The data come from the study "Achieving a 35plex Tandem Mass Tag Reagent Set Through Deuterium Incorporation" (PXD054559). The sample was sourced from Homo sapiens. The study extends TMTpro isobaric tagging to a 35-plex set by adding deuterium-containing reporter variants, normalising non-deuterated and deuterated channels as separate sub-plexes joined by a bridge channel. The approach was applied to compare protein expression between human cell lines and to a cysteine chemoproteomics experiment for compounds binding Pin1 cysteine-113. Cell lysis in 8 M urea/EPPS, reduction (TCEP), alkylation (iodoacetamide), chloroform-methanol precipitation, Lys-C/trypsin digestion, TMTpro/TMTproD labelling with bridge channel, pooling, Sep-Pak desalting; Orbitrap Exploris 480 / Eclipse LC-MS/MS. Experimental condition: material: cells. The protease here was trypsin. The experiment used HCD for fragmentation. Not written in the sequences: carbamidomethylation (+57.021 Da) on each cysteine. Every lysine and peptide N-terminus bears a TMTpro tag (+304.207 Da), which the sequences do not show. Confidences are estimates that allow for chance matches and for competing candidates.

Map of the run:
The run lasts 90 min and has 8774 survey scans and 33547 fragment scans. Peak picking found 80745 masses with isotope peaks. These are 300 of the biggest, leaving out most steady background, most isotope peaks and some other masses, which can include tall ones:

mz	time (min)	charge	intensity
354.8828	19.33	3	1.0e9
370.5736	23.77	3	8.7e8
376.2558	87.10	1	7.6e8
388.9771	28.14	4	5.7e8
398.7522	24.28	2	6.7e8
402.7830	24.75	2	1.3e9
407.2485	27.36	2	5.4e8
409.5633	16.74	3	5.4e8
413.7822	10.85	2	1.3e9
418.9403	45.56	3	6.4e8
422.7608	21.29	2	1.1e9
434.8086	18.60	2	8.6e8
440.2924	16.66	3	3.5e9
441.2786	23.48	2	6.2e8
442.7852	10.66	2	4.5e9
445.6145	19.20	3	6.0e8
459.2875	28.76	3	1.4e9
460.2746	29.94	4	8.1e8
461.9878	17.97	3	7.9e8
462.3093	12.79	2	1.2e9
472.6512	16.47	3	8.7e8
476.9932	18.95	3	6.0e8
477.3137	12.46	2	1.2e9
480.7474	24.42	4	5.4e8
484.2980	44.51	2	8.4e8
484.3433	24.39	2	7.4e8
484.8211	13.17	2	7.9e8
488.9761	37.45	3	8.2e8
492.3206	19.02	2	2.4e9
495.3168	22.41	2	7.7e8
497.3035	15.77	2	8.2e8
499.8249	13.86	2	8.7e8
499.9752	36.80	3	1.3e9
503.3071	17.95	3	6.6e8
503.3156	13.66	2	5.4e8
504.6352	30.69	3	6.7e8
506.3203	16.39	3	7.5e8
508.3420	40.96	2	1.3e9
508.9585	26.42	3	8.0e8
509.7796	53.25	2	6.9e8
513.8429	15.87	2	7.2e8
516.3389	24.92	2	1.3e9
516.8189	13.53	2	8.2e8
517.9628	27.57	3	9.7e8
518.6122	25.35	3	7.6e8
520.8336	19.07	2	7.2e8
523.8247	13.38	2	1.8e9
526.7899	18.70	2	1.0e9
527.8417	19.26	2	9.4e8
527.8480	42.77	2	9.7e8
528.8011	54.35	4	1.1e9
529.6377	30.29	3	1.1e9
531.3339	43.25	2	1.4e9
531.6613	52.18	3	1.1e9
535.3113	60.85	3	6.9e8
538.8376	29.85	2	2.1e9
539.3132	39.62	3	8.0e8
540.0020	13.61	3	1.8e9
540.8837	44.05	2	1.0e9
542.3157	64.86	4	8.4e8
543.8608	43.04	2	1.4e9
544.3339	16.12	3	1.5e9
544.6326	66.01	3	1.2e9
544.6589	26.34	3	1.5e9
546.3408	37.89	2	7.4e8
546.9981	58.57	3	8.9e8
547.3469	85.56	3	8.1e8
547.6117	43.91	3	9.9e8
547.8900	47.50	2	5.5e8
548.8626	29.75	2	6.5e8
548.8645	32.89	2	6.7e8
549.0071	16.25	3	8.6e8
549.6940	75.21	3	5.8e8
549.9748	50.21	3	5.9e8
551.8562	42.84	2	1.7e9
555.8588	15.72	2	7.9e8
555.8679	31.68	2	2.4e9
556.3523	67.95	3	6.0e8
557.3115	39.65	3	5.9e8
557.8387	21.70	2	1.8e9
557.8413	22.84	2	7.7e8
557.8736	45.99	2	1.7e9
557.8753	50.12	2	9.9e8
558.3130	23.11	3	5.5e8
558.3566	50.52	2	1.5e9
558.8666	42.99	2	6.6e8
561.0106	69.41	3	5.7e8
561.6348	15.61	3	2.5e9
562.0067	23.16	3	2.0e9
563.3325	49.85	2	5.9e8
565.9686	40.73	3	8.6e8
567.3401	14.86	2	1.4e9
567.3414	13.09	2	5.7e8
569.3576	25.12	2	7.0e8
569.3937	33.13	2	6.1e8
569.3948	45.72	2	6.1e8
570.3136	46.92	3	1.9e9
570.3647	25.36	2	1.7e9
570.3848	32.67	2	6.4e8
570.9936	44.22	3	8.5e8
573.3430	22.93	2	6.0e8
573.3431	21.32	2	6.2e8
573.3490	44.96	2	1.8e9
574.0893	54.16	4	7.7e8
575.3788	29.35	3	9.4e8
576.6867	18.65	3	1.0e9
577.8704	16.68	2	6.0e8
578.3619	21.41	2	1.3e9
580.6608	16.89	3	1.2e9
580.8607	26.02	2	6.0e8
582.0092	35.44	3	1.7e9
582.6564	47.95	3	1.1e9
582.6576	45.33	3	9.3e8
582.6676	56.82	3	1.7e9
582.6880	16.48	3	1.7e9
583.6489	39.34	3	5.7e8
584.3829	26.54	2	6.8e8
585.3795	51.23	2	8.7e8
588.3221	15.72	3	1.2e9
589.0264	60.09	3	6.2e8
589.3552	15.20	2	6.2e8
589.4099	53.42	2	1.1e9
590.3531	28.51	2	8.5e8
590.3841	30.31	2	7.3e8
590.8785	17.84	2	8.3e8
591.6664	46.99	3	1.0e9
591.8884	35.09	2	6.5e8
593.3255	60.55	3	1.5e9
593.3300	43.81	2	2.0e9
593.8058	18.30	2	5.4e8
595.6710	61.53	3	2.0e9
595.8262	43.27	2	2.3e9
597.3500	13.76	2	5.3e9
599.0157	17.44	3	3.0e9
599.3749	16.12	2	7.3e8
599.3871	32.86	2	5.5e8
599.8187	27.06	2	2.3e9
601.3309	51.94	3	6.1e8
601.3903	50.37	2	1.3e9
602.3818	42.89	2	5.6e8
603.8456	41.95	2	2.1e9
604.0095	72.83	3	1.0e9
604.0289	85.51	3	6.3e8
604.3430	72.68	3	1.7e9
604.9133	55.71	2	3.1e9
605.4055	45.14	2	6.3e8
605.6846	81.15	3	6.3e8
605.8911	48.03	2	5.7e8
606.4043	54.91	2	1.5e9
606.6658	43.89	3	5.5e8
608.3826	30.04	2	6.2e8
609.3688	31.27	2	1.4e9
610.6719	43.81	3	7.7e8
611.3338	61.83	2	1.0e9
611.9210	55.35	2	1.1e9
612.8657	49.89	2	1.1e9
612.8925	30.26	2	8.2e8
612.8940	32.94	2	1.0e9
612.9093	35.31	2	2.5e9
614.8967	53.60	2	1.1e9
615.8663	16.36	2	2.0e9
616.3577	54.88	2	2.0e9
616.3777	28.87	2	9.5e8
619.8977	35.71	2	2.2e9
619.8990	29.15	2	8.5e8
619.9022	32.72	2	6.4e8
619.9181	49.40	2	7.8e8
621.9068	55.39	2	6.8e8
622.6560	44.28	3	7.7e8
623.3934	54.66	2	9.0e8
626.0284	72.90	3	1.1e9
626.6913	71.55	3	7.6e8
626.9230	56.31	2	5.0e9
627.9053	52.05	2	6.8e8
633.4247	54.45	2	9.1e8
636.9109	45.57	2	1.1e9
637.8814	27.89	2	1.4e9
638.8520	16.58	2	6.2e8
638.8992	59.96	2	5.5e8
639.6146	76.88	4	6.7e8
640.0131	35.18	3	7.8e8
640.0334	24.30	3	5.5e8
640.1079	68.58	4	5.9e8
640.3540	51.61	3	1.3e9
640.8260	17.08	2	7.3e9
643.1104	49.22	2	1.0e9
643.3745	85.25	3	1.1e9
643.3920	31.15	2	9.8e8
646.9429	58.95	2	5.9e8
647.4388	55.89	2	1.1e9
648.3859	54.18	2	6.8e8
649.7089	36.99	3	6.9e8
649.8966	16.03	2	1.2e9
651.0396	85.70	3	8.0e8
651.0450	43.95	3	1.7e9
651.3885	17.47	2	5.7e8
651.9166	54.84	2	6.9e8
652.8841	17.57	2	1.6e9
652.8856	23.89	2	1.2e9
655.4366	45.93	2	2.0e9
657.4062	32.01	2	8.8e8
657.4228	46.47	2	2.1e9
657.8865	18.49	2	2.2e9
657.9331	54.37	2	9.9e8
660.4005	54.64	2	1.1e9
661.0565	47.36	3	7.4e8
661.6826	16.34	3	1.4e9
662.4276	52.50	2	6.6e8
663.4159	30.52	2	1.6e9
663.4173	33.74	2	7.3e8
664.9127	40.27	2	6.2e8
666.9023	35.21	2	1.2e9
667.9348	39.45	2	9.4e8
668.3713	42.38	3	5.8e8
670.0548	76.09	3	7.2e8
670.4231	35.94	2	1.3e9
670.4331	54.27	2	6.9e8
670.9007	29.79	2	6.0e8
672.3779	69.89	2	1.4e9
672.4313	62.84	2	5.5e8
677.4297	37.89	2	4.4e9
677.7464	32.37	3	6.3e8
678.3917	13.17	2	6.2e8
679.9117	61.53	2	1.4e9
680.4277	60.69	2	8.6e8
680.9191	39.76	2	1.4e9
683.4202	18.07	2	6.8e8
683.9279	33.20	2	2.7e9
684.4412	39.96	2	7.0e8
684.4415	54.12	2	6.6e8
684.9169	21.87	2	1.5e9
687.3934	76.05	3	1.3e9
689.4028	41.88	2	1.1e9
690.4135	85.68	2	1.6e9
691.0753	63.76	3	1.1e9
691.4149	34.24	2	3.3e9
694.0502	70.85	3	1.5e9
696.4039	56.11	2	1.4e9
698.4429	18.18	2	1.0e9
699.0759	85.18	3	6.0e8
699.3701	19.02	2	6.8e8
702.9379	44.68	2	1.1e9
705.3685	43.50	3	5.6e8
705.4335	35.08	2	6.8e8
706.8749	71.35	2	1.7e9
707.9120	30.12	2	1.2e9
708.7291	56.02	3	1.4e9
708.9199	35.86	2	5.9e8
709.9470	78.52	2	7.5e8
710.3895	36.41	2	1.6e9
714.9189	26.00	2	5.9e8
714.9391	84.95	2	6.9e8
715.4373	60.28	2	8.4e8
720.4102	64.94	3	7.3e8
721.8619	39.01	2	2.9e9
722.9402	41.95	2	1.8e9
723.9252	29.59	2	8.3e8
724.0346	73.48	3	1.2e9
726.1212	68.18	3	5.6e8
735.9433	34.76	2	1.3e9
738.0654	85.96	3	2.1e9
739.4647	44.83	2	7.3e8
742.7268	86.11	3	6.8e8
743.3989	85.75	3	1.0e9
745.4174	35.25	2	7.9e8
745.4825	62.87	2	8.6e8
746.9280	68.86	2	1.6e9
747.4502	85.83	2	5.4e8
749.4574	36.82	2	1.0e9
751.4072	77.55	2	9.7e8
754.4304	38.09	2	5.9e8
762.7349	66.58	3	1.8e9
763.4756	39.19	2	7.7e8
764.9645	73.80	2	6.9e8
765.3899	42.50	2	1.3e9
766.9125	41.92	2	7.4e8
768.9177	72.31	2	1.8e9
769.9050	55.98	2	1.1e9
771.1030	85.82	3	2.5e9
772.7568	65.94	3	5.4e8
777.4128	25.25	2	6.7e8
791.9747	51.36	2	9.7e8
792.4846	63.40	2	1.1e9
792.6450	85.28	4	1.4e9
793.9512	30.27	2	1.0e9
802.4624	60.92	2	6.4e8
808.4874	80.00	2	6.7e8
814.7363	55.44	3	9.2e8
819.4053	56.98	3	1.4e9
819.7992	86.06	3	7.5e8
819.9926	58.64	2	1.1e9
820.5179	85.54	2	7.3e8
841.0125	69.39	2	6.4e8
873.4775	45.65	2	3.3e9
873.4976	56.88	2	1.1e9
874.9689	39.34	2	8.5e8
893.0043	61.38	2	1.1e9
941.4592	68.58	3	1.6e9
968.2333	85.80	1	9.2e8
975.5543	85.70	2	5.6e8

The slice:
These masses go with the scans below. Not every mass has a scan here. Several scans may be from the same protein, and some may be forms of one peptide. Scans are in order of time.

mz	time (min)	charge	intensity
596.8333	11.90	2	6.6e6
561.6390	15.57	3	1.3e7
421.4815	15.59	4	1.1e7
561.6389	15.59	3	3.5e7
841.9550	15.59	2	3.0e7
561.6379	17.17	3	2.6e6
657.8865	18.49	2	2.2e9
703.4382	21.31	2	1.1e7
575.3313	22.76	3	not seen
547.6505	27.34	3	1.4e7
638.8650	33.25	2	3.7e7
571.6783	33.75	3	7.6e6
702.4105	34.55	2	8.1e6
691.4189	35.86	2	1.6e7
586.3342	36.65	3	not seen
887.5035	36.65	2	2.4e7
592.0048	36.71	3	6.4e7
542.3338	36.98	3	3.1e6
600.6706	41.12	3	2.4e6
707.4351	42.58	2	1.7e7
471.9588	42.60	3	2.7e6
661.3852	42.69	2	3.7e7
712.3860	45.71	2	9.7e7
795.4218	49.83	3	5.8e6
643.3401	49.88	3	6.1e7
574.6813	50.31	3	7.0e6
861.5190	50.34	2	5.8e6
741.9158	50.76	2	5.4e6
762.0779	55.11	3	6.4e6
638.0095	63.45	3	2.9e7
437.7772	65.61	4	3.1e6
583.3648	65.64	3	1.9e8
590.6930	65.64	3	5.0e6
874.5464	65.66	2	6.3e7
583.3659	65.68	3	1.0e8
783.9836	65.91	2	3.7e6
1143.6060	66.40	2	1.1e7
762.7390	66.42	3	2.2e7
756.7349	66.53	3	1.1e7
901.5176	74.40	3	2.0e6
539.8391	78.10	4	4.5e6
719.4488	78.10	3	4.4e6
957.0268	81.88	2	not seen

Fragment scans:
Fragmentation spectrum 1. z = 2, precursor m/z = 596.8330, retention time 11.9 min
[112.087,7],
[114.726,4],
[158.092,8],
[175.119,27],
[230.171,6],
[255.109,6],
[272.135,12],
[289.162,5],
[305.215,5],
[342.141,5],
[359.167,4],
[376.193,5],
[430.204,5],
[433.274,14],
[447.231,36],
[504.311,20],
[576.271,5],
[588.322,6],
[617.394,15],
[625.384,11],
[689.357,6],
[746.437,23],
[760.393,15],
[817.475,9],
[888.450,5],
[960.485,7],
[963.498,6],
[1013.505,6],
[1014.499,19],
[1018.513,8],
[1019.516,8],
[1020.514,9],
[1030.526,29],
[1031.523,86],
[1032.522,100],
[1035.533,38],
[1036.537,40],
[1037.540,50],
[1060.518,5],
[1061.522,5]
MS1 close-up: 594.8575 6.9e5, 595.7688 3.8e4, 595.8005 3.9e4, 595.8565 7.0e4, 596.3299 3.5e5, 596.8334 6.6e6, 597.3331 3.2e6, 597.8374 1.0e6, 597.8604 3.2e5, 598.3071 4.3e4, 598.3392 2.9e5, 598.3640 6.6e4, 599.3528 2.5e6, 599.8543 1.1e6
Likeliest peptide: QALEASNR, high
Source protein: Desmoplakin (DSP, P15924)
Peaks accounted for: {"immonium R-NH3": 112.087, "y1-NH3": 158.092, "y1": 175.119, "y2-NH3": 272.135, "y2": 289.162, "tag ion": 305.215, "y3-NH3": 359.167, "y3": 376.193, "y4-NH3": 430.204, "b1": 433.274, "y4": 447.231, "b2": 504.311, "y5": 576.271, "p-NH3++": 588.322, "b3": 617.394, "y6": 689.357, "b4": 746.437, "y7": 760.393, "b5": 817.475}

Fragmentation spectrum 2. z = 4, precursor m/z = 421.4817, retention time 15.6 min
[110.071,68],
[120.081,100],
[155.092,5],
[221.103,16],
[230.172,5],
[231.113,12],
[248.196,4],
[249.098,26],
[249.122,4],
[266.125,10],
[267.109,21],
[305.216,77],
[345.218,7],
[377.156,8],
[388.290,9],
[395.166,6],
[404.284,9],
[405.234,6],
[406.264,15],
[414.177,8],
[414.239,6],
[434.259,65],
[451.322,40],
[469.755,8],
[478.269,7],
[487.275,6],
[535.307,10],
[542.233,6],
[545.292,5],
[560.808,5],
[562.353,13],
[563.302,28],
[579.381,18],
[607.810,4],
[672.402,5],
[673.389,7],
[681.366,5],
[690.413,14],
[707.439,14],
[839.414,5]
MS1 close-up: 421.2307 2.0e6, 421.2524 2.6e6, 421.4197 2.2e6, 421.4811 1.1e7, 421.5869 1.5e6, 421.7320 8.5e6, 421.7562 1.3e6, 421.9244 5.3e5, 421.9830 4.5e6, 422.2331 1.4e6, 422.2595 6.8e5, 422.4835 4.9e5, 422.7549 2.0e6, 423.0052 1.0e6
Likeliest peptide: EEFEHQQK, high
Source protein: Heat shock cognate 71 kDa protein (HSPA8, P11142)
Peaks accounted for: {"immonium H": 110.071, "immonium F": 120.081, "internal EH-H2O": 249.098, "internal HQ": 266.125, "internal EH": 267.109, "tag ion": 305.216, "internal EHQ-H2O": 377.156, "internal EHQ": 395.166, "a1": 406.264, "internal FEH": 414.177, "y4-NH3++": 414.239, "b1": 434.259, "y1": 451.322, "y5-H2O++": 478.269, "y5++": 487.275, "a2": 535.307, "b2-H2O": 545.292, "y6++": 560.808, "y2-NH3": 562.353, "b2": 563.302, "y2": 579.381, "y3-NH3": 690.413, "y3": 707.439, "b4": 839.414}

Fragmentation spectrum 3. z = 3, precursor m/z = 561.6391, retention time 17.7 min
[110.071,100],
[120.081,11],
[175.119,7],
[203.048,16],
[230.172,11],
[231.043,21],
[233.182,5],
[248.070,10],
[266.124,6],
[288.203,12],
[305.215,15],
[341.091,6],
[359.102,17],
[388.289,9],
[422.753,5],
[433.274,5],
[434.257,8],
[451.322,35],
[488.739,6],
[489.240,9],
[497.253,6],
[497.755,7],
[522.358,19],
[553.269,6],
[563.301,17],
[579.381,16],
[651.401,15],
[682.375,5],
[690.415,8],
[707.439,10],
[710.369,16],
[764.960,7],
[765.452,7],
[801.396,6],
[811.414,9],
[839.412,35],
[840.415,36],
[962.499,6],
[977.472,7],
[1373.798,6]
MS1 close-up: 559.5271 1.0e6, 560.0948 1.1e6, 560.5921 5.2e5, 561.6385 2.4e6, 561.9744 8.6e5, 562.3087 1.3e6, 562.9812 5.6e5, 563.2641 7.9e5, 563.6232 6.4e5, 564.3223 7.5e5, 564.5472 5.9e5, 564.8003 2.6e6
The same neutral mass as scan 2, in a different charge state, but 2 min later. The peaks in common include scan 2's b1, b2, b4, y1, y2 and y3.
Likeliest peptide: EEFEHQQK, high
Source protein: Heat shock cognate 71 kDa protein (HSPA8, P11142)
Peaks accounted for: {"immonium H": 110.071, "immonium F": 120.081, "internal HQ": 266.124, "tag ion": 305.215, "y4++": 422.753, "b1": 434.257, "y1": 451.322, "b5++": 488.739, "b2": 563.301, "y2": 579.381, "a3": 682.375, "y3-NH3": 690.415, "y3": 707.439, "b3": 710.369, "a4": 811.414, "b4": 839.412, "b4 isotope": 840.415}

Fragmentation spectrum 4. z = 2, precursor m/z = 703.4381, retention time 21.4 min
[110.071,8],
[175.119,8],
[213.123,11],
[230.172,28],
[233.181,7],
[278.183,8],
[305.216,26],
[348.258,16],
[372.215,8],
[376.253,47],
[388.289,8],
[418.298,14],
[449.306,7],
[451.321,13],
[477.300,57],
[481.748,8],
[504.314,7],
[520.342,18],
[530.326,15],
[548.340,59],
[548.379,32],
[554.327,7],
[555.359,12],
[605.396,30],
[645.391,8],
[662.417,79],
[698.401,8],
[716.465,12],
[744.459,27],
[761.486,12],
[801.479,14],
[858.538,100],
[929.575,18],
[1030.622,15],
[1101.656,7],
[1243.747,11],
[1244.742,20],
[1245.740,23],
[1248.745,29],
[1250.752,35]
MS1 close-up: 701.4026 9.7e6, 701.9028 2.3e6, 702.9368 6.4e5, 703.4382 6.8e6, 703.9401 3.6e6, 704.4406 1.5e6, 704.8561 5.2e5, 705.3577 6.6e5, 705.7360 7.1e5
Likeliest peptide: ATAPVGGPK, high
Source protein: Aurora kinase A (AURKA, O14965)
Peaks accounted for: {"tag ion": 305.216, "a1": 348.258, "b1": 376.253, "a2": 449.306, "y1": 451.321, "b2": 477.300, "a3": 520.342, "b3-H2O": 530.326, "b3": 548.340, "y2": 548.379, "y3": 605.396, "b4": 645.391, "y4": 662.417, "a5": 716.465, "b5": 744.459, "y5": 761.486, "b6": 801.479, "y6": 858.538, "y7": 929.575, "y8": 1030.622}

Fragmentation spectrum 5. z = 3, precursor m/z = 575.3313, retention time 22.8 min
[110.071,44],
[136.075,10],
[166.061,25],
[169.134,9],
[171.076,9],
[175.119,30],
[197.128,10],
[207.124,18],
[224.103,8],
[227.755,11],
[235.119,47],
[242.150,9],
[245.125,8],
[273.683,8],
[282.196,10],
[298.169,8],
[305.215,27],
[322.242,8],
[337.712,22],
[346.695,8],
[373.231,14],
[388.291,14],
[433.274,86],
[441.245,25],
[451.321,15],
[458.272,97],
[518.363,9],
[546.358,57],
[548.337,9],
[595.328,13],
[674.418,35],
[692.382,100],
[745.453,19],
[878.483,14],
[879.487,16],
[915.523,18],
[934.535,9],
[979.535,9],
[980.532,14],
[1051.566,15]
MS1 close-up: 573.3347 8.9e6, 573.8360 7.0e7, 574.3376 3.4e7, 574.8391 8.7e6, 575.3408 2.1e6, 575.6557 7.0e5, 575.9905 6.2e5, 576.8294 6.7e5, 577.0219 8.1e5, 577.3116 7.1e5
Likeliest peptide: QLQATSVPHPVSR, high
Source protein: Aurora kinase A (AURKA, O14965)
Peaks accounted for: {"immonium H": 110.071, "internal VP-CO": 169.134, "y1": 175.119, "internal VP": 197.128, "internal PH-CO": 207.124, "internal PH": 235.119, "internal LQ": 242.150, "y2-NH3": 245.125, "y5++": 298.169, "tag ion": 305.215, "y6++": 346.695, "b1": 433.274, "y4-NH3": 441.245, "y4": 458.272, "a2": 518.363, "b2": 546.358, "y5": 595.328, "b3": 674.418, "y6": 692.382, "b4": 745.453, "y8": 878.483, "b6-H2O": 915.523, "y9": 979.535}

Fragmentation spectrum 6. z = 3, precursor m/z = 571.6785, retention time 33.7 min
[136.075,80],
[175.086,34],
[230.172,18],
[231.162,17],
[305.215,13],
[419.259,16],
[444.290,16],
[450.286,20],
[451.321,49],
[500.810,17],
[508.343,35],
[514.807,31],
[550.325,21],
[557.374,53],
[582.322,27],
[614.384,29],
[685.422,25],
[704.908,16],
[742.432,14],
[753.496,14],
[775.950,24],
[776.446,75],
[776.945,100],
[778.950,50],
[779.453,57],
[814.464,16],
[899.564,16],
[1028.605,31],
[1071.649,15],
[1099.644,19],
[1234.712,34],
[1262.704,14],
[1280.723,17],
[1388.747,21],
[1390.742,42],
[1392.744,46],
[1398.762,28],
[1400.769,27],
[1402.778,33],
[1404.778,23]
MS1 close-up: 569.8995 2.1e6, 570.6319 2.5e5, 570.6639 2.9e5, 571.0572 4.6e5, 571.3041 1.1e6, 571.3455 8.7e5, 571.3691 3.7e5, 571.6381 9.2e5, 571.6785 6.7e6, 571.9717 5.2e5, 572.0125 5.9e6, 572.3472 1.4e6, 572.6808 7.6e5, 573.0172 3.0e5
Likeliest peptide: RLPVEEAYK, high
Source protein: Desmoplakin (DSP, P15924)
Peaks accounted for: {"immonium Y": 136.075, "b1++": 231.162, "tag ion": 305.215, "b5++": 450.286, "y1": 451.321, "b6++": 514.807, "b7++": 550.325, "b2-NH3": 557.374, "y2": 614.384, "y3": 685.422, "b4-NH3": 753.496, "y4": 814.464, "b5": 899.564, "b6": 1028.605, "a7": 1071.649, "b7": 1099.644, "y8-H2O": 1234.712, "b8": 1262.704}

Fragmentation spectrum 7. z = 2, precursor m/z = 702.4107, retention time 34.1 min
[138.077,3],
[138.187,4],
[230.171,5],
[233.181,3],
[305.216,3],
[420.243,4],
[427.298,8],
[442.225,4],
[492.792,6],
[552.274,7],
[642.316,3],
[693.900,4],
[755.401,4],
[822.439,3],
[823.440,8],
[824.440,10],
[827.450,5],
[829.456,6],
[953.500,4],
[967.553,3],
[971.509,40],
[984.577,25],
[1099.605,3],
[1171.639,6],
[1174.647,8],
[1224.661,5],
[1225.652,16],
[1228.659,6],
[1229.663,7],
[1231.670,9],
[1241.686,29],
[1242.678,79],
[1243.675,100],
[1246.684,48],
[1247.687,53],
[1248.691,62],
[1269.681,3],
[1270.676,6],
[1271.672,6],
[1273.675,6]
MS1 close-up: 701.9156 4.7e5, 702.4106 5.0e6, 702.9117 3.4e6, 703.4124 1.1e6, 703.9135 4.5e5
Likeliest peptide: unidentified

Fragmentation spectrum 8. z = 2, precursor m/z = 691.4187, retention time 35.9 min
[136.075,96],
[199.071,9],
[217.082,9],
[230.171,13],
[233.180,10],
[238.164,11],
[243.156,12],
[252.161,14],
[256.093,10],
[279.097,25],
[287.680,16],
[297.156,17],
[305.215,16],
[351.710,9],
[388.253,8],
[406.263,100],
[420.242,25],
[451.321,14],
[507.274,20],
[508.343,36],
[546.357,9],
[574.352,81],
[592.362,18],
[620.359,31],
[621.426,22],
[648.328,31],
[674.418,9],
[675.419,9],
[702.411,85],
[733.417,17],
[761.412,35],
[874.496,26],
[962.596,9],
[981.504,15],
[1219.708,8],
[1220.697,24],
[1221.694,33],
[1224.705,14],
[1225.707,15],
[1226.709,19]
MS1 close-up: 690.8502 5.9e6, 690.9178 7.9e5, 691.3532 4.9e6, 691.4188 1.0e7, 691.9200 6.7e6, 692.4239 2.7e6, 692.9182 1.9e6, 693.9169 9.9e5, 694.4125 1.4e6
Likeliest peptide: DNNLLGK, high
Source protein: Heat shock cognate 71 kDa protein (HSPA8, P11142) (or a close relative)
Peaks accounted for: {"tag ion": 305.215, "b1": 420.242, "y1": 451.321, "y2": 508.343, "y3": 621.426, "b3": 648.328, "a4": 733.417, "b4": 761.412, "b5": 874.496, "y6": 962.596}

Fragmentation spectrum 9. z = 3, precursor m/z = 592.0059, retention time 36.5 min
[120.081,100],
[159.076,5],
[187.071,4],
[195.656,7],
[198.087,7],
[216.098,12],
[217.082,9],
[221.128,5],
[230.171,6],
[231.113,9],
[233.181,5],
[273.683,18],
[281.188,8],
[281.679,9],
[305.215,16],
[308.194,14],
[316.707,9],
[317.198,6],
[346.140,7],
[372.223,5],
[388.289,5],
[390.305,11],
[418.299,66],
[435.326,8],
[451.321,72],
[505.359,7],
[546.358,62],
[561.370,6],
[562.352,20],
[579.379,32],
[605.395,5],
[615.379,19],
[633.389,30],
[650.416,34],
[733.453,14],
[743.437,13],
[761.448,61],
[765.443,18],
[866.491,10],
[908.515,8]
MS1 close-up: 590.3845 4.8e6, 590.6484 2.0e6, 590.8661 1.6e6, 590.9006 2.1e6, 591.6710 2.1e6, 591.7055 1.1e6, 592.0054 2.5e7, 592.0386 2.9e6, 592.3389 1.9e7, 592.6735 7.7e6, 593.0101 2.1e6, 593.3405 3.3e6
Likeliest peptide: IQSQFTDAQK, high
Source protein: Desmoplakin (DSP, P15924)
Peaks accounted for: {"immonium F": 120.081, "internal DA-CO": 159.076, "internal DA": 187.071, "internal QS-H2O": 198.087, "internal QS": 216.098, "internal TD": 217.082, "y2-NH3++": 281.679, "tag ion": 305.215, "y3-NH3++": 317.198, "a1": 390.305, "b1": 418.299, "y1": 451.321, "b2": 546.358, "y2-H2O": 561.370, "y2-NH3": 562.352, "y2": 579.379, "a3": 605.395, "b3-H2O": 615.379, "b3": 633.389, "y3": 650.416, "a4": 733.453, "b4-H2O": 743.437, "b4": 761.448, "y4": 765.443, "y5": 866.491, "b5": 908.515}

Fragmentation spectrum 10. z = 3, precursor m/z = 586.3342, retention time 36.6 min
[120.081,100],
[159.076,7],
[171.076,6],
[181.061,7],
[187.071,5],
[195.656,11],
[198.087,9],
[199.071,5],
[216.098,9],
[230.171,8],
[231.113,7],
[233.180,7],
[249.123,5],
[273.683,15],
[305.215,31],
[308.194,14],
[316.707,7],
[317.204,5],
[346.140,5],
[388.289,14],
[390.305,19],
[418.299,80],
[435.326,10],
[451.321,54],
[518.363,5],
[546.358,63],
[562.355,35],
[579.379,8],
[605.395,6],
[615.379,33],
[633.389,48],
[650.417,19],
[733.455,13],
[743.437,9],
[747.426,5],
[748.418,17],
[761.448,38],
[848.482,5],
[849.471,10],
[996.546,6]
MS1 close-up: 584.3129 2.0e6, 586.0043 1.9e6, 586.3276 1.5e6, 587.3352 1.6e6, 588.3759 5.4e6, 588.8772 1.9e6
Likeliest peptide: not identified

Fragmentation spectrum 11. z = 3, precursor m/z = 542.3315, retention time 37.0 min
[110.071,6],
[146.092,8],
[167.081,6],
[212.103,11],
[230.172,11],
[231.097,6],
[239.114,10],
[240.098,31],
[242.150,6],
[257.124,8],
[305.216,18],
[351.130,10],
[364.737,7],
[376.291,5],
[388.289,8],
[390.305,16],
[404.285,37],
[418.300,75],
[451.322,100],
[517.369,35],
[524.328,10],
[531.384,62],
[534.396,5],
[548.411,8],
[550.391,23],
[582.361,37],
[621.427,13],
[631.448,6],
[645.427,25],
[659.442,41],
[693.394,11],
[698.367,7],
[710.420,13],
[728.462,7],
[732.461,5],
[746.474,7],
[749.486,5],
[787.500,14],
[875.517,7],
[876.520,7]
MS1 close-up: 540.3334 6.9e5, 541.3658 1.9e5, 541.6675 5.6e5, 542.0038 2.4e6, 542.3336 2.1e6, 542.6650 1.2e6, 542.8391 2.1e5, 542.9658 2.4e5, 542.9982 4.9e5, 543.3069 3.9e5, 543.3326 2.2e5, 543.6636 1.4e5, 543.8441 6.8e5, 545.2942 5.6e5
Likeliest peptide: ILQQQQMK, fairly high
Source protein: CREB-binding protein (CREBBP, Q92793)
Peaks accounted for: {"internal LQ": 242.150, "internal QQ": 257.124, "tag ion": 305.216, "a1": 390.305, "b1": 418.300, "y1": 451.322, "b2": 531.384, "y2": 582.361, "a3": 631.448, "b3": 659.442, "y3-NH3": 693.394, "y3": 710.420, "b4": 787.500}

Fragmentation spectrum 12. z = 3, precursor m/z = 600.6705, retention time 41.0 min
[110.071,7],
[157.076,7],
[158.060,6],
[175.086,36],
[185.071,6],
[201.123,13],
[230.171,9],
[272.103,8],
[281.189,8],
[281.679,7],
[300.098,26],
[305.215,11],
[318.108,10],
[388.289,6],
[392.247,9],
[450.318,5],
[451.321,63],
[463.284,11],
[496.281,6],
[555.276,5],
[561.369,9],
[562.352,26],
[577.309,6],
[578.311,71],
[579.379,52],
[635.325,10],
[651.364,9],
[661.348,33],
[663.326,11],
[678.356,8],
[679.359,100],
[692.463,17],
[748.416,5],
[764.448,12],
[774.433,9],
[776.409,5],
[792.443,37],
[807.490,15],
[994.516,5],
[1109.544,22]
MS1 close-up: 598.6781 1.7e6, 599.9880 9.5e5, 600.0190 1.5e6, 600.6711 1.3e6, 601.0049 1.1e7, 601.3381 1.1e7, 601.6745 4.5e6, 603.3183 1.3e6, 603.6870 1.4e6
Likeliest peptide: none found

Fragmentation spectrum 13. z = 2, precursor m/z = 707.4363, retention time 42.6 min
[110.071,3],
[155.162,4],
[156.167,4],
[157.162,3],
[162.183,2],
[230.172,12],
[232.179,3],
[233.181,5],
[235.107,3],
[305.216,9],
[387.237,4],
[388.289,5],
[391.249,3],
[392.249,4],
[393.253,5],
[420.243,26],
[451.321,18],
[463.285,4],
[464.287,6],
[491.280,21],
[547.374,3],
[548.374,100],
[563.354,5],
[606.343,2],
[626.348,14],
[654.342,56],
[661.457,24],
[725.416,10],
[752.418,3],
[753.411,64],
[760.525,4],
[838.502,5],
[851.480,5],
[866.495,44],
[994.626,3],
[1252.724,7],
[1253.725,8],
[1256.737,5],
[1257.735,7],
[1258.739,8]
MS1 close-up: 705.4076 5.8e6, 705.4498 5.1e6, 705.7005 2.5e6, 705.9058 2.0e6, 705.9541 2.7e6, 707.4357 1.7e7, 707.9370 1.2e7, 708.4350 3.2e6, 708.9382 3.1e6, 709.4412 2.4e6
Likeliest peptide: DAYVLPK, high
Source protein: Small ribosomal subunit protein eS26 (RPS26, P62854) (or a close relative)
Peaks accounted for: {"internal AY": 235.107, "tag ion": 305.216, "a1": 392.249, "b1": 420.243, "y1": 451.321, "a2": 463.285, "b2": 491.280, "y2": 548.374, "a3": 626.348, "b3": 654.342, "y3": 661.457, "a4": 725.416, "b4": 753.411, "y4": 760.525, "a5": 838.502, "b5": 866.495, "y6": 994.626}

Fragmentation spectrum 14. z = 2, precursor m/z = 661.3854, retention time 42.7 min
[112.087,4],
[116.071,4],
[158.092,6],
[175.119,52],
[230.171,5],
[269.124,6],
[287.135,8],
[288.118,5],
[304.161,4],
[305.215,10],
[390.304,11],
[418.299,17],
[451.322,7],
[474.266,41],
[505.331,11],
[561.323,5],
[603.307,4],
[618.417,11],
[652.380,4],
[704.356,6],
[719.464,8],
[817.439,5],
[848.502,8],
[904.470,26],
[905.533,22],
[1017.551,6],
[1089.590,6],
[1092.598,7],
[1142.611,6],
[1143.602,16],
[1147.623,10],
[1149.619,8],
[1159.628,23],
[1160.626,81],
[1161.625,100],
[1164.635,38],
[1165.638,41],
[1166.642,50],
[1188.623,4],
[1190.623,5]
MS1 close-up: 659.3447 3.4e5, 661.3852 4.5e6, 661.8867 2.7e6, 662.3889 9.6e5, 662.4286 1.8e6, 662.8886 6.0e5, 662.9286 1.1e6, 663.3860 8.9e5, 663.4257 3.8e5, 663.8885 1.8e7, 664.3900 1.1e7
Likeliest peptide: ISITEGIER, high
Source protein: Desmoplakin (DSP, P15924)
Peaks accounted for: {"immonium R-NH3": 112.087, "y1-NH3": 158.092, "y1": 175.119, "y2-NH3": 287.135, "internal TEG": 288.118, "y2": 304.161, "tag ion": 305.215, "a1": 390.304, "b1": 418.299, "y4": 474.266, "b2": 505.331, "y5": 603.307, "b3": 618.417, "p-H2O++": 652.380, "y6": 704.356, "b4": 719.464, "y7": 817.439, "b5": 848.502, "y8": 904.470, "b6": 905.533}

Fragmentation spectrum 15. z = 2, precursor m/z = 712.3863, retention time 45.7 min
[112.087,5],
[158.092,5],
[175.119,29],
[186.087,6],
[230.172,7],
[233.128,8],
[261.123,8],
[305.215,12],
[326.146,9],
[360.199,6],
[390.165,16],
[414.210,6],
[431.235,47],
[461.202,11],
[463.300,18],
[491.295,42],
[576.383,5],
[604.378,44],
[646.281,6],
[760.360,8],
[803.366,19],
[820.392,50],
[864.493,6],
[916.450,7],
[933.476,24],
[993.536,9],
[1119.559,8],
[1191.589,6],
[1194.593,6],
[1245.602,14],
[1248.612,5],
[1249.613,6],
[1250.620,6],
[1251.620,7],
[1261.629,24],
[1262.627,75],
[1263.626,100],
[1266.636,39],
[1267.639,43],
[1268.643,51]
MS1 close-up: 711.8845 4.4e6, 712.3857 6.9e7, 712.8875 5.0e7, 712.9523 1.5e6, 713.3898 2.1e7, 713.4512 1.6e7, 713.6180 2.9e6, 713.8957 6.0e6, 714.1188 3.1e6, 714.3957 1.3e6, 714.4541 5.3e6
Likeliest peptide: WLPYEAGQR, high
Source protein: Desmoplakin (DSP, P15924)
Peaks accounted for: {"immonium R-NH3": 112.087, "y1-NH3": 158.092, "y1": 175.119, "tag ion": 305.215, "y3": 360.199, "internal PYE": 390.165, "y4-NH3": 414.210, "y4": 431.235, "internal PYEA": 461.202, "a1": 463.300, "b1": 491.295, "a2": 576.383, "b2": 604.378, "internal PYEAGQ": 646.281, "y7-NH3": 803.366, "y7": 820.392, "b4": 864.493, "y8-NH3": 916.450, "y8": 933.476, "b5": 993.536}

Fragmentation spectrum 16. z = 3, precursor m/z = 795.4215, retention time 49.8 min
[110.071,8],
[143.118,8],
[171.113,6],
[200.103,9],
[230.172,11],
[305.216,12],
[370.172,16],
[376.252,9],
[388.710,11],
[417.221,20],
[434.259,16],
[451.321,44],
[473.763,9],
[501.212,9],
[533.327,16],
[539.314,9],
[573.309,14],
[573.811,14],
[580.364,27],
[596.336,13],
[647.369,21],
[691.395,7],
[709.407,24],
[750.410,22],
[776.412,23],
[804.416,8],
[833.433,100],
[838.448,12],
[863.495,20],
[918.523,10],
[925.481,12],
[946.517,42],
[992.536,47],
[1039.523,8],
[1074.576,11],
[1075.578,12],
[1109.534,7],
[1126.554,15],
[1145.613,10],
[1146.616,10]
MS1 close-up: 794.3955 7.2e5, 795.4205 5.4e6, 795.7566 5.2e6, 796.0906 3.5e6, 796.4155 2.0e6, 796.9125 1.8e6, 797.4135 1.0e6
Likeliest peptide: EVNEGIQALSNSEEEK, high
Source protein: Formin-binding protein 4 (FNBP4, Q8N3X1)
Peaks accounted for: {"internal GI-CO": 143.118, "internal GI": 171.113, "internal QA": 200.103, "tag ion": 305.216, "b1": 434.259, "y1": 451.321, "b2": 533.327, "y2": 580.364, "b3": 647.369, "y3-H2O": 691.395, "y3": 709.407, "b4": 776.412, "b5": 833.433, "y4": 838.448, "a6": 918.523, "y5": 925.481, "b6": 946.517, "y6": 1039.523, "b7": 1074.576, "b7 isotope": 1075.578, "y7-NH3": 1109.534, "y7": 1126.554, "b8": 1145.613, "b8 isotope": 1146.616}

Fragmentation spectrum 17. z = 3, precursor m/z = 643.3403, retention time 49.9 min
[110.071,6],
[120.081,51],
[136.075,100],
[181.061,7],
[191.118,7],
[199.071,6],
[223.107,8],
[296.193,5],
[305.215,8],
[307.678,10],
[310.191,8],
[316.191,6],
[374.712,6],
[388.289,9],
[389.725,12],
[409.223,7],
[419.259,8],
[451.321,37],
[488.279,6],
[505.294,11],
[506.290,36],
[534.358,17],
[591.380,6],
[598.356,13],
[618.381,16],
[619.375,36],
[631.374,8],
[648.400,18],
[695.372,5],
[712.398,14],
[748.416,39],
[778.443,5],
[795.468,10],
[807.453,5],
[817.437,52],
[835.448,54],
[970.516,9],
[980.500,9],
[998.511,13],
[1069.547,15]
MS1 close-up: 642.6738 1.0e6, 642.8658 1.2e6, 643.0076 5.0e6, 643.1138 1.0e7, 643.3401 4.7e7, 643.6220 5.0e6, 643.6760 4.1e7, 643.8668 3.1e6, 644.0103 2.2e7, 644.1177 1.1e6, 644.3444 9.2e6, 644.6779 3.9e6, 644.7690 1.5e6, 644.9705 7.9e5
Likeliest peptide: NSLESYAFNM(ox)K, high
Source protein: Heat shock cognate 71 kDa protein (HSPA8, P11142)
Peaks accounted for: {"immonium F": 120.081, "immonium Y": 136.075, "tag ion": 305.215, "b1": 419.259, "y1": 451.321, "b2-H2O": 488.279, "b2": 506.290, "y2-CH4SO": 534.358, "a3": 591.380, "y2": 598.356, "b3": 619.375, "y3-CH4SO": 648.400, "y3-NH3": 695.372, "y3": 712.398, "b4": 748.416, "y4-CH4SO": 795.468, "a5": 807.453, "b5-H2O": 817.437, "b5": 835.448, "a6": 970.516, "b6-H2O": 980.500, "b6": 998.511, "b7": 1069.547}

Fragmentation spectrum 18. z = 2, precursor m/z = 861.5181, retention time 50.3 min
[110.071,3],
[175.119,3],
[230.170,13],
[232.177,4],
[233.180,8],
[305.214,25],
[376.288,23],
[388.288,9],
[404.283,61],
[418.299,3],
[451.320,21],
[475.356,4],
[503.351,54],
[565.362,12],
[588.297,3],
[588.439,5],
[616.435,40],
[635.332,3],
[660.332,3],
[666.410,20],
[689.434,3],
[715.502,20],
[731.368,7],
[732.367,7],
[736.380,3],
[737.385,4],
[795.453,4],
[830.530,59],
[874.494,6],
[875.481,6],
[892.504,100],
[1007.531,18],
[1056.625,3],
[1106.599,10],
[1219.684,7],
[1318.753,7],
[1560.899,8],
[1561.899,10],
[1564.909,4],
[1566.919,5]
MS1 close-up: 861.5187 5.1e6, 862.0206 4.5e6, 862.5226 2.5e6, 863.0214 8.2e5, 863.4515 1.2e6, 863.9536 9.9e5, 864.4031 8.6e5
Likeliest peptide: VVIVDPETNK, high
Source protein: Desmoplakin (DSP, P15924)
Peaks accounted for: {"tag ion": 305.214, "a1": 376.288, "b1": 404.283, "y1": 451.320, "a2": 475.356, "b2": 503.351, "y2": 565.362, "a3": 588.439, "b3": 616.435, "y3": 666.410, "b4": 715.502, "y4": 795.453, "b5": 830.530, "y5-H2O": 874.494, "y5-NH3": 875.481, "y5": 892.504, "y6": 1007.531, "b7": 1056.625, "y7": 1106.599, "y8": 1219.684, "y9": 1318.753}

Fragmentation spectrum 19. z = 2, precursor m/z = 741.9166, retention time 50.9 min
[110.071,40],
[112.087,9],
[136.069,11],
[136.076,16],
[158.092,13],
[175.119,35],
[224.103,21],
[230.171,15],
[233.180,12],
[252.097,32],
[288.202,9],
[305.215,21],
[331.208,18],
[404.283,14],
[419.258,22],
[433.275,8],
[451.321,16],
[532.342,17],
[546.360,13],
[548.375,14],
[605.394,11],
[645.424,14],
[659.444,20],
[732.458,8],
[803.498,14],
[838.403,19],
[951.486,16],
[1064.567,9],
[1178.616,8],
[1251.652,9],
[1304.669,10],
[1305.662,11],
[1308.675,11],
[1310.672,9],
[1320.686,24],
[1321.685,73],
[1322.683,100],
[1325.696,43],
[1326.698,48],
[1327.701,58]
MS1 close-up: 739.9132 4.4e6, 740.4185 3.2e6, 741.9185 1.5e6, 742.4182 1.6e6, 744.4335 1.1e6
Likeliest peptide: NLLSAYGEVGR, high
Source protein: Activator of basal transcription 1 (ABT1, Q9ULW3)
Peaks accounted for: {"immonium R-NH3": 112.087, "immonium Y": 136.076, "y1-NH3": 158.092, "y1": 175.119, "tag ion": 305.215, "y3": 331.208, "b1": 419.258, "b2": 532.342, "b3": 645.424, "b4": 732.458, "b5": 803.498, "y8": 838.403, "y9": 951.486, "y10": 1064.567}

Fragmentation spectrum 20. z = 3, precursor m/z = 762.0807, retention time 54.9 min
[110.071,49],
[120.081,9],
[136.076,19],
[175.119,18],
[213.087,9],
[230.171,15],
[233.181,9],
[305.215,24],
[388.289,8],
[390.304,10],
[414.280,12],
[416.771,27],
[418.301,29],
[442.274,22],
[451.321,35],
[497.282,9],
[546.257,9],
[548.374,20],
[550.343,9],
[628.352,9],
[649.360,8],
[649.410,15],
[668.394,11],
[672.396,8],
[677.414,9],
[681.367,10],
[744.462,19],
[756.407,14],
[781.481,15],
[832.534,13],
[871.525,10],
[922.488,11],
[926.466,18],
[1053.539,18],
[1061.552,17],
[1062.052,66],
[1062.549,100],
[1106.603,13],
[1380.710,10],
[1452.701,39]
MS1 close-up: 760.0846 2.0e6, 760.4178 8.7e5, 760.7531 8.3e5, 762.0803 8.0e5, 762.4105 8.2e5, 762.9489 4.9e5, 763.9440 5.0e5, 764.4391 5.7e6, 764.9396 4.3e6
Likeliest peptide: HWPFMVVNDAGRPK + a sodium ion in place of a proton (+21.982 Da) (site open), low
Source protein: Heat shock cognate 71 kDa protein (HSPA8, P11142), if the peptide is right
Peaks accounted for: {"immonium H": 110.071, "immonium F": 120.081, "tag ion": 305.215, "a1": 414.280, "y5++": 416.771, "b1": 442.274, "y1": 451.321, "y2": 548.374, "b2": 628.352, "p-NH3+++": 756.407, "y5": 832.534, "b9": 1452.701}

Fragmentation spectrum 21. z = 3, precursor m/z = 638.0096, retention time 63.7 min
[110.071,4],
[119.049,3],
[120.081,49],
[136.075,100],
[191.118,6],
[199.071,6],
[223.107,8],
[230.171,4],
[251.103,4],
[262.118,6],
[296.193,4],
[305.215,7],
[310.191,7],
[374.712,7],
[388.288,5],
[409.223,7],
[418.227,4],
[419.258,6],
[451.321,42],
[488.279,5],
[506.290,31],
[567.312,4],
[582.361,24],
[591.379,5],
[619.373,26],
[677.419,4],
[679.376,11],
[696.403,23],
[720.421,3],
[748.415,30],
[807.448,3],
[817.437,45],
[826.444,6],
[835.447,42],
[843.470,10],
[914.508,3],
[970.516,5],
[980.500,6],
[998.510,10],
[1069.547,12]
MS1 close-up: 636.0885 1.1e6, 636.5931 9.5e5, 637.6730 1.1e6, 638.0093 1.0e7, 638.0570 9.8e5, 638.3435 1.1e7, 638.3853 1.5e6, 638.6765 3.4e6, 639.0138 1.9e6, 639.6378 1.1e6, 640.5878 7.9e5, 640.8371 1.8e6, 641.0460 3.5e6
Compared with scan 17, this peptide measures about 15.99 Da lighter. Recurring here: that scan's b1, b2, b3, b4, b5, b6, b7 and y1. Moved by the same mass: scan 17's y2 to 582.361, y3 to 696.403.
Likeliest peptide: NSLESYAFNMK, high
Source protein: Heat shock cognate 71 kDa protein (HSPA8, P11142)
Peaks accounted for: {"immonium F": 120.081, "immonium Y": 136.075, "internal SY-CO": 223.107, "internal SY": 251.103, "internal FN": 262.118, "tag ion": 305.215, "b1": 419.258, "y1": 451.321, "b2-H2O": 488.279, "b2": 506.290, "y2": 582.361, "a3": 591.379, "b3": 619.373, "y3-NH3": 679.376, "y3": 696.403, "a4": 720.421, "b4": 748.415, "a5": 807.448, "b5-H2O": 817.437, "y4-NH3": 826.444, "b5": 835.447, "y4": 843.470, "y5": 914.508, "a6": 970.516, "b6-H2O": 980.500, "b6": 998.510, "b7": 1069.547}

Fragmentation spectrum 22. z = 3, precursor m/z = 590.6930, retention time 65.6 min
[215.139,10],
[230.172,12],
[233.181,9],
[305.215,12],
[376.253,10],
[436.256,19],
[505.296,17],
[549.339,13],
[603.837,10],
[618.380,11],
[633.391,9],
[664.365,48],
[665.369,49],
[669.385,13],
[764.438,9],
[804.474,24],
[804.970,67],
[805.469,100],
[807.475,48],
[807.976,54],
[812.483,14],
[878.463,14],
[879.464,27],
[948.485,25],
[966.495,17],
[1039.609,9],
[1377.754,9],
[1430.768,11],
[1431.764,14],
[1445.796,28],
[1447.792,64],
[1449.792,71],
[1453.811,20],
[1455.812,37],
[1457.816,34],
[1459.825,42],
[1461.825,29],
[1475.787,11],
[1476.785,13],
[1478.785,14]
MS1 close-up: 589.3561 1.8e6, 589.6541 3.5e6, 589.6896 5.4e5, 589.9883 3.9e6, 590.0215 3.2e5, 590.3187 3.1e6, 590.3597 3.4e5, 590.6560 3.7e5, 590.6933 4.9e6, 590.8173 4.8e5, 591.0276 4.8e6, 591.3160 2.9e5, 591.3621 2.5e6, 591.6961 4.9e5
Likeliest peptide: AELIVQPELK and a sodium ion in place of a proton (+21.982 Da), position not fixed by the fragments, low
Source protein: Desmoplakin (DSP, P15924), if the peptide is right
Peaks accounted for: {"tag ion": 305.215, "b1": 376.253, "b2": 505.296, "b3": 618.380, "y8++": 633.391, "y4": 812.483, "y6": 1039.609}

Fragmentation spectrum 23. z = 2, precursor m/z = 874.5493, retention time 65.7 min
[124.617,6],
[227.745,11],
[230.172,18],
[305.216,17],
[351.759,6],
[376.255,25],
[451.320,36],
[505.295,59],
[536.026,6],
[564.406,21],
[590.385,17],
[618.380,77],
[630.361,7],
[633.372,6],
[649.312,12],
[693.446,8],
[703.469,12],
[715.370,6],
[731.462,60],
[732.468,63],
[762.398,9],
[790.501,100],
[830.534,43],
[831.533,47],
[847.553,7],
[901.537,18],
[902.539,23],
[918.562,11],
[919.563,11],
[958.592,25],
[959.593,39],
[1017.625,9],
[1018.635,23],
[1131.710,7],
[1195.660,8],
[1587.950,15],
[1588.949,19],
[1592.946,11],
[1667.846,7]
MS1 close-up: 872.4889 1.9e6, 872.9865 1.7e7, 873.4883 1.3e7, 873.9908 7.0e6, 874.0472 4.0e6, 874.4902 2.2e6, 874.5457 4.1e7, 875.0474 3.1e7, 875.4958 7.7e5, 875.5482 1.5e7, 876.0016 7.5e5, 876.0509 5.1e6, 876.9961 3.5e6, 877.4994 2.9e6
Likeliest peptide: AELIVQPELK, high
Source protein: Desmoplakin (DSP, P15924)
Peaks accounted for: {"tag ion": 305.216, "b1": 376.255, "y1": 451.320, "b2": 505.295, "y2": 564.406, "a3": 590.385, "b3": 618.380, "y3": 693.446, "a4": 703.469, "b4": 731.462, "y4": 790.501, "b5": 830.534, "y5-NH3": 901.537, "y5": 918.562, "y5 isotope": 919.563, "b6": 958.592, "y6": 1017.625}

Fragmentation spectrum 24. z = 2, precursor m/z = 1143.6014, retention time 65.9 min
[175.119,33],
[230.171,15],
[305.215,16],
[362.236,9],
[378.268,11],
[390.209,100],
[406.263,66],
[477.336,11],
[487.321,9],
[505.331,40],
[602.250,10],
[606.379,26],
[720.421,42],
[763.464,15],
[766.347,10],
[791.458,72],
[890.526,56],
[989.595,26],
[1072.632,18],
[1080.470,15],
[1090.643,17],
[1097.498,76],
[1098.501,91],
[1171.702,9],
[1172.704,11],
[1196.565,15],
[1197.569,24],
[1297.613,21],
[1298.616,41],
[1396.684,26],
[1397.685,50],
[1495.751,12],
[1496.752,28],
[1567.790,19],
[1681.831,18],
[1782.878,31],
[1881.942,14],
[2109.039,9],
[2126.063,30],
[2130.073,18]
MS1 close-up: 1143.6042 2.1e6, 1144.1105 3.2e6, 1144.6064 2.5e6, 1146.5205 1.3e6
Likeliest peptide: TVTNAVVTVPAYFNDSQR, high
Source protein: Heat shock cognate 71 kDa protein (HSPA8, P11142)
Peaks accounted for: {"y1": 175.119, "tag ion": 305.215, "a1": 378.268, "y3": 390.209, "b1": 406.263, "a2": 477.336, "b2-H2O": 487.321, "b2": 505.331, "y5-NH3": 602.250, "b3": 606.379, "b4": 720.421, "a5": 763.464, "y6": 766.347, "b5": 791.458, "b6": 890.526, "b7": 989.595, "b8-H2O": 1072.632, "y9-NH3": 1080.470, "b8": 1090.643, "y9": 1097.498, "y9 isotope": 1098.501, "b9-H2O": 1171.702, "b9-H2O isotope": 1172.704, "y10": 1196.565, "y11": 1297.613, "y12": 1396.684, "y13": 1495.751}

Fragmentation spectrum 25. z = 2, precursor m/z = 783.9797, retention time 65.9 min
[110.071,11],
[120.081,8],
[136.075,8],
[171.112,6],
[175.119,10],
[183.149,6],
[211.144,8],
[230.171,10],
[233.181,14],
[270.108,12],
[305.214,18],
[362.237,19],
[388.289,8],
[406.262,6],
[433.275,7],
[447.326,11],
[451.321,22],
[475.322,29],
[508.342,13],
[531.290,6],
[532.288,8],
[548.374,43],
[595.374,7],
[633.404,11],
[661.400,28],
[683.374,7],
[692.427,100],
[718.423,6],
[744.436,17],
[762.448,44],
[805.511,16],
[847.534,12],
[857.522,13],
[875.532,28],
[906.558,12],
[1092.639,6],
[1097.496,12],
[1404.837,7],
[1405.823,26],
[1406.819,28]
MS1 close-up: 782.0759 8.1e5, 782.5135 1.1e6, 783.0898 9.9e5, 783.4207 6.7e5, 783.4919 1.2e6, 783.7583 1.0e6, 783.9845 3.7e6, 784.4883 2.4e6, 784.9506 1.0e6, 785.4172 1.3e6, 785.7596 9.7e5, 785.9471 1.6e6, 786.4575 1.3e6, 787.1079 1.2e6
Likeliest peptide: GLWTLPSGK, high
Source protein: Non-receptor tyrosine-protein kinase TNK1 (TNK1, Q13470)
Peaks accounted for: {"internal LP-CO": 183.149, "internal LP": 211.144, "tag ion": 305.214, "b1": 362.237, "a2": 447.326, "y1": 451.321, "b2": 475.322, "y2": 508.342, "y3": 595.374, "a3": 633.404, "b3": 661.400, "y4": 692.427, "b4-H2O": 744.436, "b4": 762.448, "y5": 805.511, "a5": 847.534, "b5-H2O": 857.522, "b5": 875.532, "y6": 906.558, "y7": 1092.639}

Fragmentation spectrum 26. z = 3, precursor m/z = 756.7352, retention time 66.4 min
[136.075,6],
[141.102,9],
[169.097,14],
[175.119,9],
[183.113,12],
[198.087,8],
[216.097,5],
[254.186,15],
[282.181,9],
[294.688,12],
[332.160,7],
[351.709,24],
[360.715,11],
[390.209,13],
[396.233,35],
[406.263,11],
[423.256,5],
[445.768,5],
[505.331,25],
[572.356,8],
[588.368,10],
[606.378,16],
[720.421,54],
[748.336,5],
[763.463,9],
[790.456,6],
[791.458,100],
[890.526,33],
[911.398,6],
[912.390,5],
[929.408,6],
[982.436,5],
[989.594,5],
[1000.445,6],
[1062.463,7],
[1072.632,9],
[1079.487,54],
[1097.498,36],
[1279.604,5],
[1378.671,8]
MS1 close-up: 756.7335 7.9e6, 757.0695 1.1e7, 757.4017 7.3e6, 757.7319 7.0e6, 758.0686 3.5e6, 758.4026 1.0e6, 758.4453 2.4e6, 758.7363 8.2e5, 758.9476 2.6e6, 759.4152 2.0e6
Likeliest peptide: unknown

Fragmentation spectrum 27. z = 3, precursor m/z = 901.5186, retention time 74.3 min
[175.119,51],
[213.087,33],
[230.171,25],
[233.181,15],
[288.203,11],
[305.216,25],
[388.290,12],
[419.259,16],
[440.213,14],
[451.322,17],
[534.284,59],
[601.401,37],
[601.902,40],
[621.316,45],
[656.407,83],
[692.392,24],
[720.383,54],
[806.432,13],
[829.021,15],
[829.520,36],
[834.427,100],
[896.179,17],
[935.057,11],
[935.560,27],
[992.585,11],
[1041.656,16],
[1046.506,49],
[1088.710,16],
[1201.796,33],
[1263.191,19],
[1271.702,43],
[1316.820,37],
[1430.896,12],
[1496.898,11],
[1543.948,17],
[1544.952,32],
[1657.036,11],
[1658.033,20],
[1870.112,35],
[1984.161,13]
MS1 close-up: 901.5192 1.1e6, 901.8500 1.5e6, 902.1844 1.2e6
Likeliest peptide: NDSVNPDINIDLKPTAVLR, high
Source protein: General transcription and DNA repair factor IIH helicase/translocase subunit XPB (ERCC3, P19447)
Peaks accounted for: {"y1": 175.119, "internal PD": 213.087, "y2": 288.203, "tag ion": 305.216, "b1": 419.259, "internal NPDI": 440.213, "b2": 534.284, "y8++": 601.401, "y8++ isotope": 601.902, "b3": 621.316, "y6": 656.407, "a4": 692.392, "b4": 720.383, "a5": 806.432, "y12++": 829.021, "b5": 834.427, "y14++": 935.057, "b7": 1046.506, "y7": 1088.710, "y8": 1201.796, "y9": 1316.820, "y11": 1543.948, "y12": 1657.036, "y12 isotope": 1658.033}

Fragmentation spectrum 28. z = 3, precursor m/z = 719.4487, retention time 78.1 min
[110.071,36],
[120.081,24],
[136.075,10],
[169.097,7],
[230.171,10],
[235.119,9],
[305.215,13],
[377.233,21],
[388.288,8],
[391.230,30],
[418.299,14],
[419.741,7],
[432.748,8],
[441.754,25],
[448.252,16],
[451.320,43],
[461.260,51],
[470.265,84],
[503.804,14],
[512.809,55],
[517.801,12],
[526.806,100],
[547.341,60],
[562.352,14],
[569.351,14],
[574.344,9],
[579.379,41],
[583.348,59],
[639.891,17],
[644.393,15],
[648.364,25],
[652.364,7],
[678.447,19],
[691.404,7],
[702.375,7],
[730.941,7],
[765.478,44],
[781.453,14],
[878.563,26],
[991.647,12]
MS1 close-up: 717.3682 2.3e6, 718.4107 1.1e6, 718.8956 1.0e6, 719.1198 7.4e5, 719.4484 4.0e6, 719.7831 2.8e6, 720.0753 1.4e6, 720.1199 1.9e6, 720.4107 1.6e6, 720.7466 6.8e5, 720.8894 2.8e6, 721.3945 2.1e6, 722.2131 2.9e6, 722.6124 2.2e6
Likeliest peptide: IEPHTGLLLLSVQK, high
Source protein: Desmoplakin (DSP, P15924)
Peaks accounted for: {"immonium H": 110.071, "internal PH": 235.119, "tag ion": 305.215, "b4++": 391.230, "b1": 418.299, "b5-H2O++": 432.748, "b5++": 441.754, "y1": 451.320, "b6-H2O++": 461.260, "b6++": 470.265, "b7-H2O++": 517.801, "b7++": 526.806, "b2": 547.341, "y2-NH3": 562.352, "b8-H2O++": 574.344, "y2": 579.379, "b8++": 583.348, "b9++": 639.891, "b3": 644.393, "y3": 678.447, "b11-H2O++": 730.941, "y4": 765.478, "b4": 781.453, "y5": 878.563, "y6": 991.647}

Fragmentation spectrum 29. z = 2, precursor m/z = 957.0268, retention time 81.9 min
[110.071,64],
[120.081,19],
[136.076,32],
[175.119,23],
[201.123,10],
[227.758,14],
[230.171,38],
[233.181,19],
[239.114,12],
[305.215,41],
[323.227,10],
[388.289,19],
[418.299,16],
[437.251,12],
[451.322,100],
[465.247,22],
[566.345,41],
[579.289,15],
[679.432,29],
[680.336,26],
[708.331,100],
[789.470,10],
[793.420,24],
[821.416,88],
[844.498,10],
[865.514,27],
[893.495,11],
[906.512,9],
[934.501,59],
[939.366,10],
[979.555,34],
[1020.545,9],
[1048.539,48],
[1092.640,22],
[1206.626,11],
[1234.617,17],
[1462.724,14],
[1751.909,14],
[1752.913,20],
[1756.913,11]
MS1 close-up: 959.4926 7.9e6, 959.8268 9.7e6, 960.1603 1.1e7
Likeliest peptide: CNEIINWLDK, high
Source protein: Heat shock cognate 71 kDa protein (HSPA8, P11142)
Peaks accounted for: {"tag ion": 305.215, "a1": 437.251, "y1": 451.322, "b1": 465.247, "y2": 566.345, "b2": 579.289, "y3": 679.432, "a3": 680.336, "b3": 708.331, "a4": 793.420, "b4": 821.416, "y4": 865.514, "b5": 934.501, "y5": 979.555, "a6": 1020.545, "b6": 1048.539, "y6": 1092.640, "a7": 1206.626, "b7": 1234.617, "b9": 1462.724}

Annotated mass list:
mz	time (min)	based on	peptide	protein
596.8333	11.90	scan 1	QALEASNR	DSP
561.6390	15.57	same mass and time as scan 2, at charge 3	EEFEHQQK	HSPA8
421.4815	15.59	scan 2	EEFEHQQK	HSPA8
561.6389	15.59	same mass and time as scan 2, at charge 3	EEFEHQQK	HSPA8
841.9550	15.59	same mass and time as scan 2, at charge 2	EEFEHQQK	HSPA8
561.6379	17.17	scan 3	EEFEHQQK	HSPA8
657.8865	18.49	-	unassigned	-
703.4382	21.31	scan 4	ATAPVGGPK	AURKA
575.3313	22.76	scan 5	QLQATSVPHPVSR	AURKA
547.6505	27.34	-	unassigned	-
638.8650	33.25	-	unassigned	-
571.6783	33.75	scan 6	RLPVEEAYK	DSP
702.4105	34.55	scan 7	unassigned	-
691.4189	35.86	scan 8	DNNLLGK	HSPA8 (or a close relative)
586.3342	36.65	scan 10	unassigned	-
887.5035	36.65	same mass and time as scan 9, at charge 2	IQSQFTDAQK	DSP
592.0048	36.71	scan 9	IQSQFTDAQK	DSP
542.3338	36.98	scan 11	ILQQQQMK	CREBBP
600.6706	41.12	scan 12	unassigned	-
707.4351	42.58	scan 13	DAYVLPK	RPS26 (or a close relative)
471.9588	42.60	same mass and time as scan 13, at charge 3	DAYVLPK	RPS26 (or a close relative)
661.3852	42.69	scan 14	ISITEGIER	DSP
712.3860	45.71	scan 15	WLPYEAGQR	DSP
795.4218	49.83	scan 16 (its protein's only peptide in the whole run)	EVNEGIQALSNSEEEK	FNBP4 (rests on one peptide)
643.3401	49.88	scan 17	NSLESYAFNM(ox)K	HSPA8
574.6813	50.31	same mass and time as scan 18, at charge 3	VVIVDPETNK	DSP
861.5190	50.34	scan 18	VVIVDPETNK	DSP
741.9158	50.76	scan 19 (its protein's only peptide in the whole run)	NLLSAYGEVGR	ABT1 (rests on one peptide)
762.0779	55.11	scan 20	HWPFMVVNDAGRPK with a sodium ion in place of a proton (+21.982 Da); the site is not settled (only a guess)	HSPA8, if the peptide is right
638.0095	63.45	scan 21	NSLESYAFNMK	HSPA8
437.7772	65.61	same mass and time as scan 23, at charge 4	AELIVQPELK	DSP
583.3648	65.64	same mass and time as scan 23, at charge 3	AELIVQPELK	DSP
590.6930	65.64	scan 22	AELIVQPELK with a sodium ion in place of a proton (+21.982 Da) (unlocalised) (only a guess)	DSP, if the peptide is right
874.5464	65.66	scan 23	AELIVQPELK	DSP
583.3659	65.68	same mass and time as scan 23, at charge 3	AELIVQPELK	DSP
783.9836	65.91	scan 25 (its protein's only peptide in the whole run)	GLWTLPSGK	TNK1 (rests on one peptide)
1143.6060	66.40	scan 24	TVTNAVVTVPAYFNDSQR	HSPA8
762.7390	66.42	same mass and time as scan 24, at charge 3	TVTNAVVTVPAYFNDSQR	HSPA8
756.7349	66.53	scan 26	unassigned	-
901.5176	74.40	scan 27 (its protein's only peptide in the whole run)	NDSVNPDINIDLKPTAVLR	ERCC3 (rests on one peptide)
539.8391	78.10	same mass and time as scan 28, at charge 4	IEPHTGLLLLSVQK	DSP
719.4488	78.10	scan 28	IEPHTGLLLLSVQK	DSP
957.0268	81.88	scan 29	CNEIINWLDK	HSPA8

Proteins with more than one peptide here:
- Scans 1, 6, 9, 14, 15, 18, 23 and 28: 8 peptides of Desmoplakin (DSP, P15924). These scans cover residues 85-94, 608-617, 1790-1797, 2192-2205, 2309-2317, 2466-2475, 2631-2639 and 2717-2725 of its 2871 residues. Scan 22 may belong here too.
- Scans 2, 3, 8, 17, 21, 24 and 29: 5 peptides of Heat shock cognate 71 kDa protein (HSPA8, P11142). These scans cover residues 138-155, 452-458, 540-550, 574-583 and 590-597 of its 646 residues. 1 of the peptides could also come from a close relative. Scan 20 may belong here too.
- Scans 4 and 5: 2 peptides of Aurora kinase A (AURKA, O14965). These scans cover residues 15-23 and 78-90 of its 403 residues.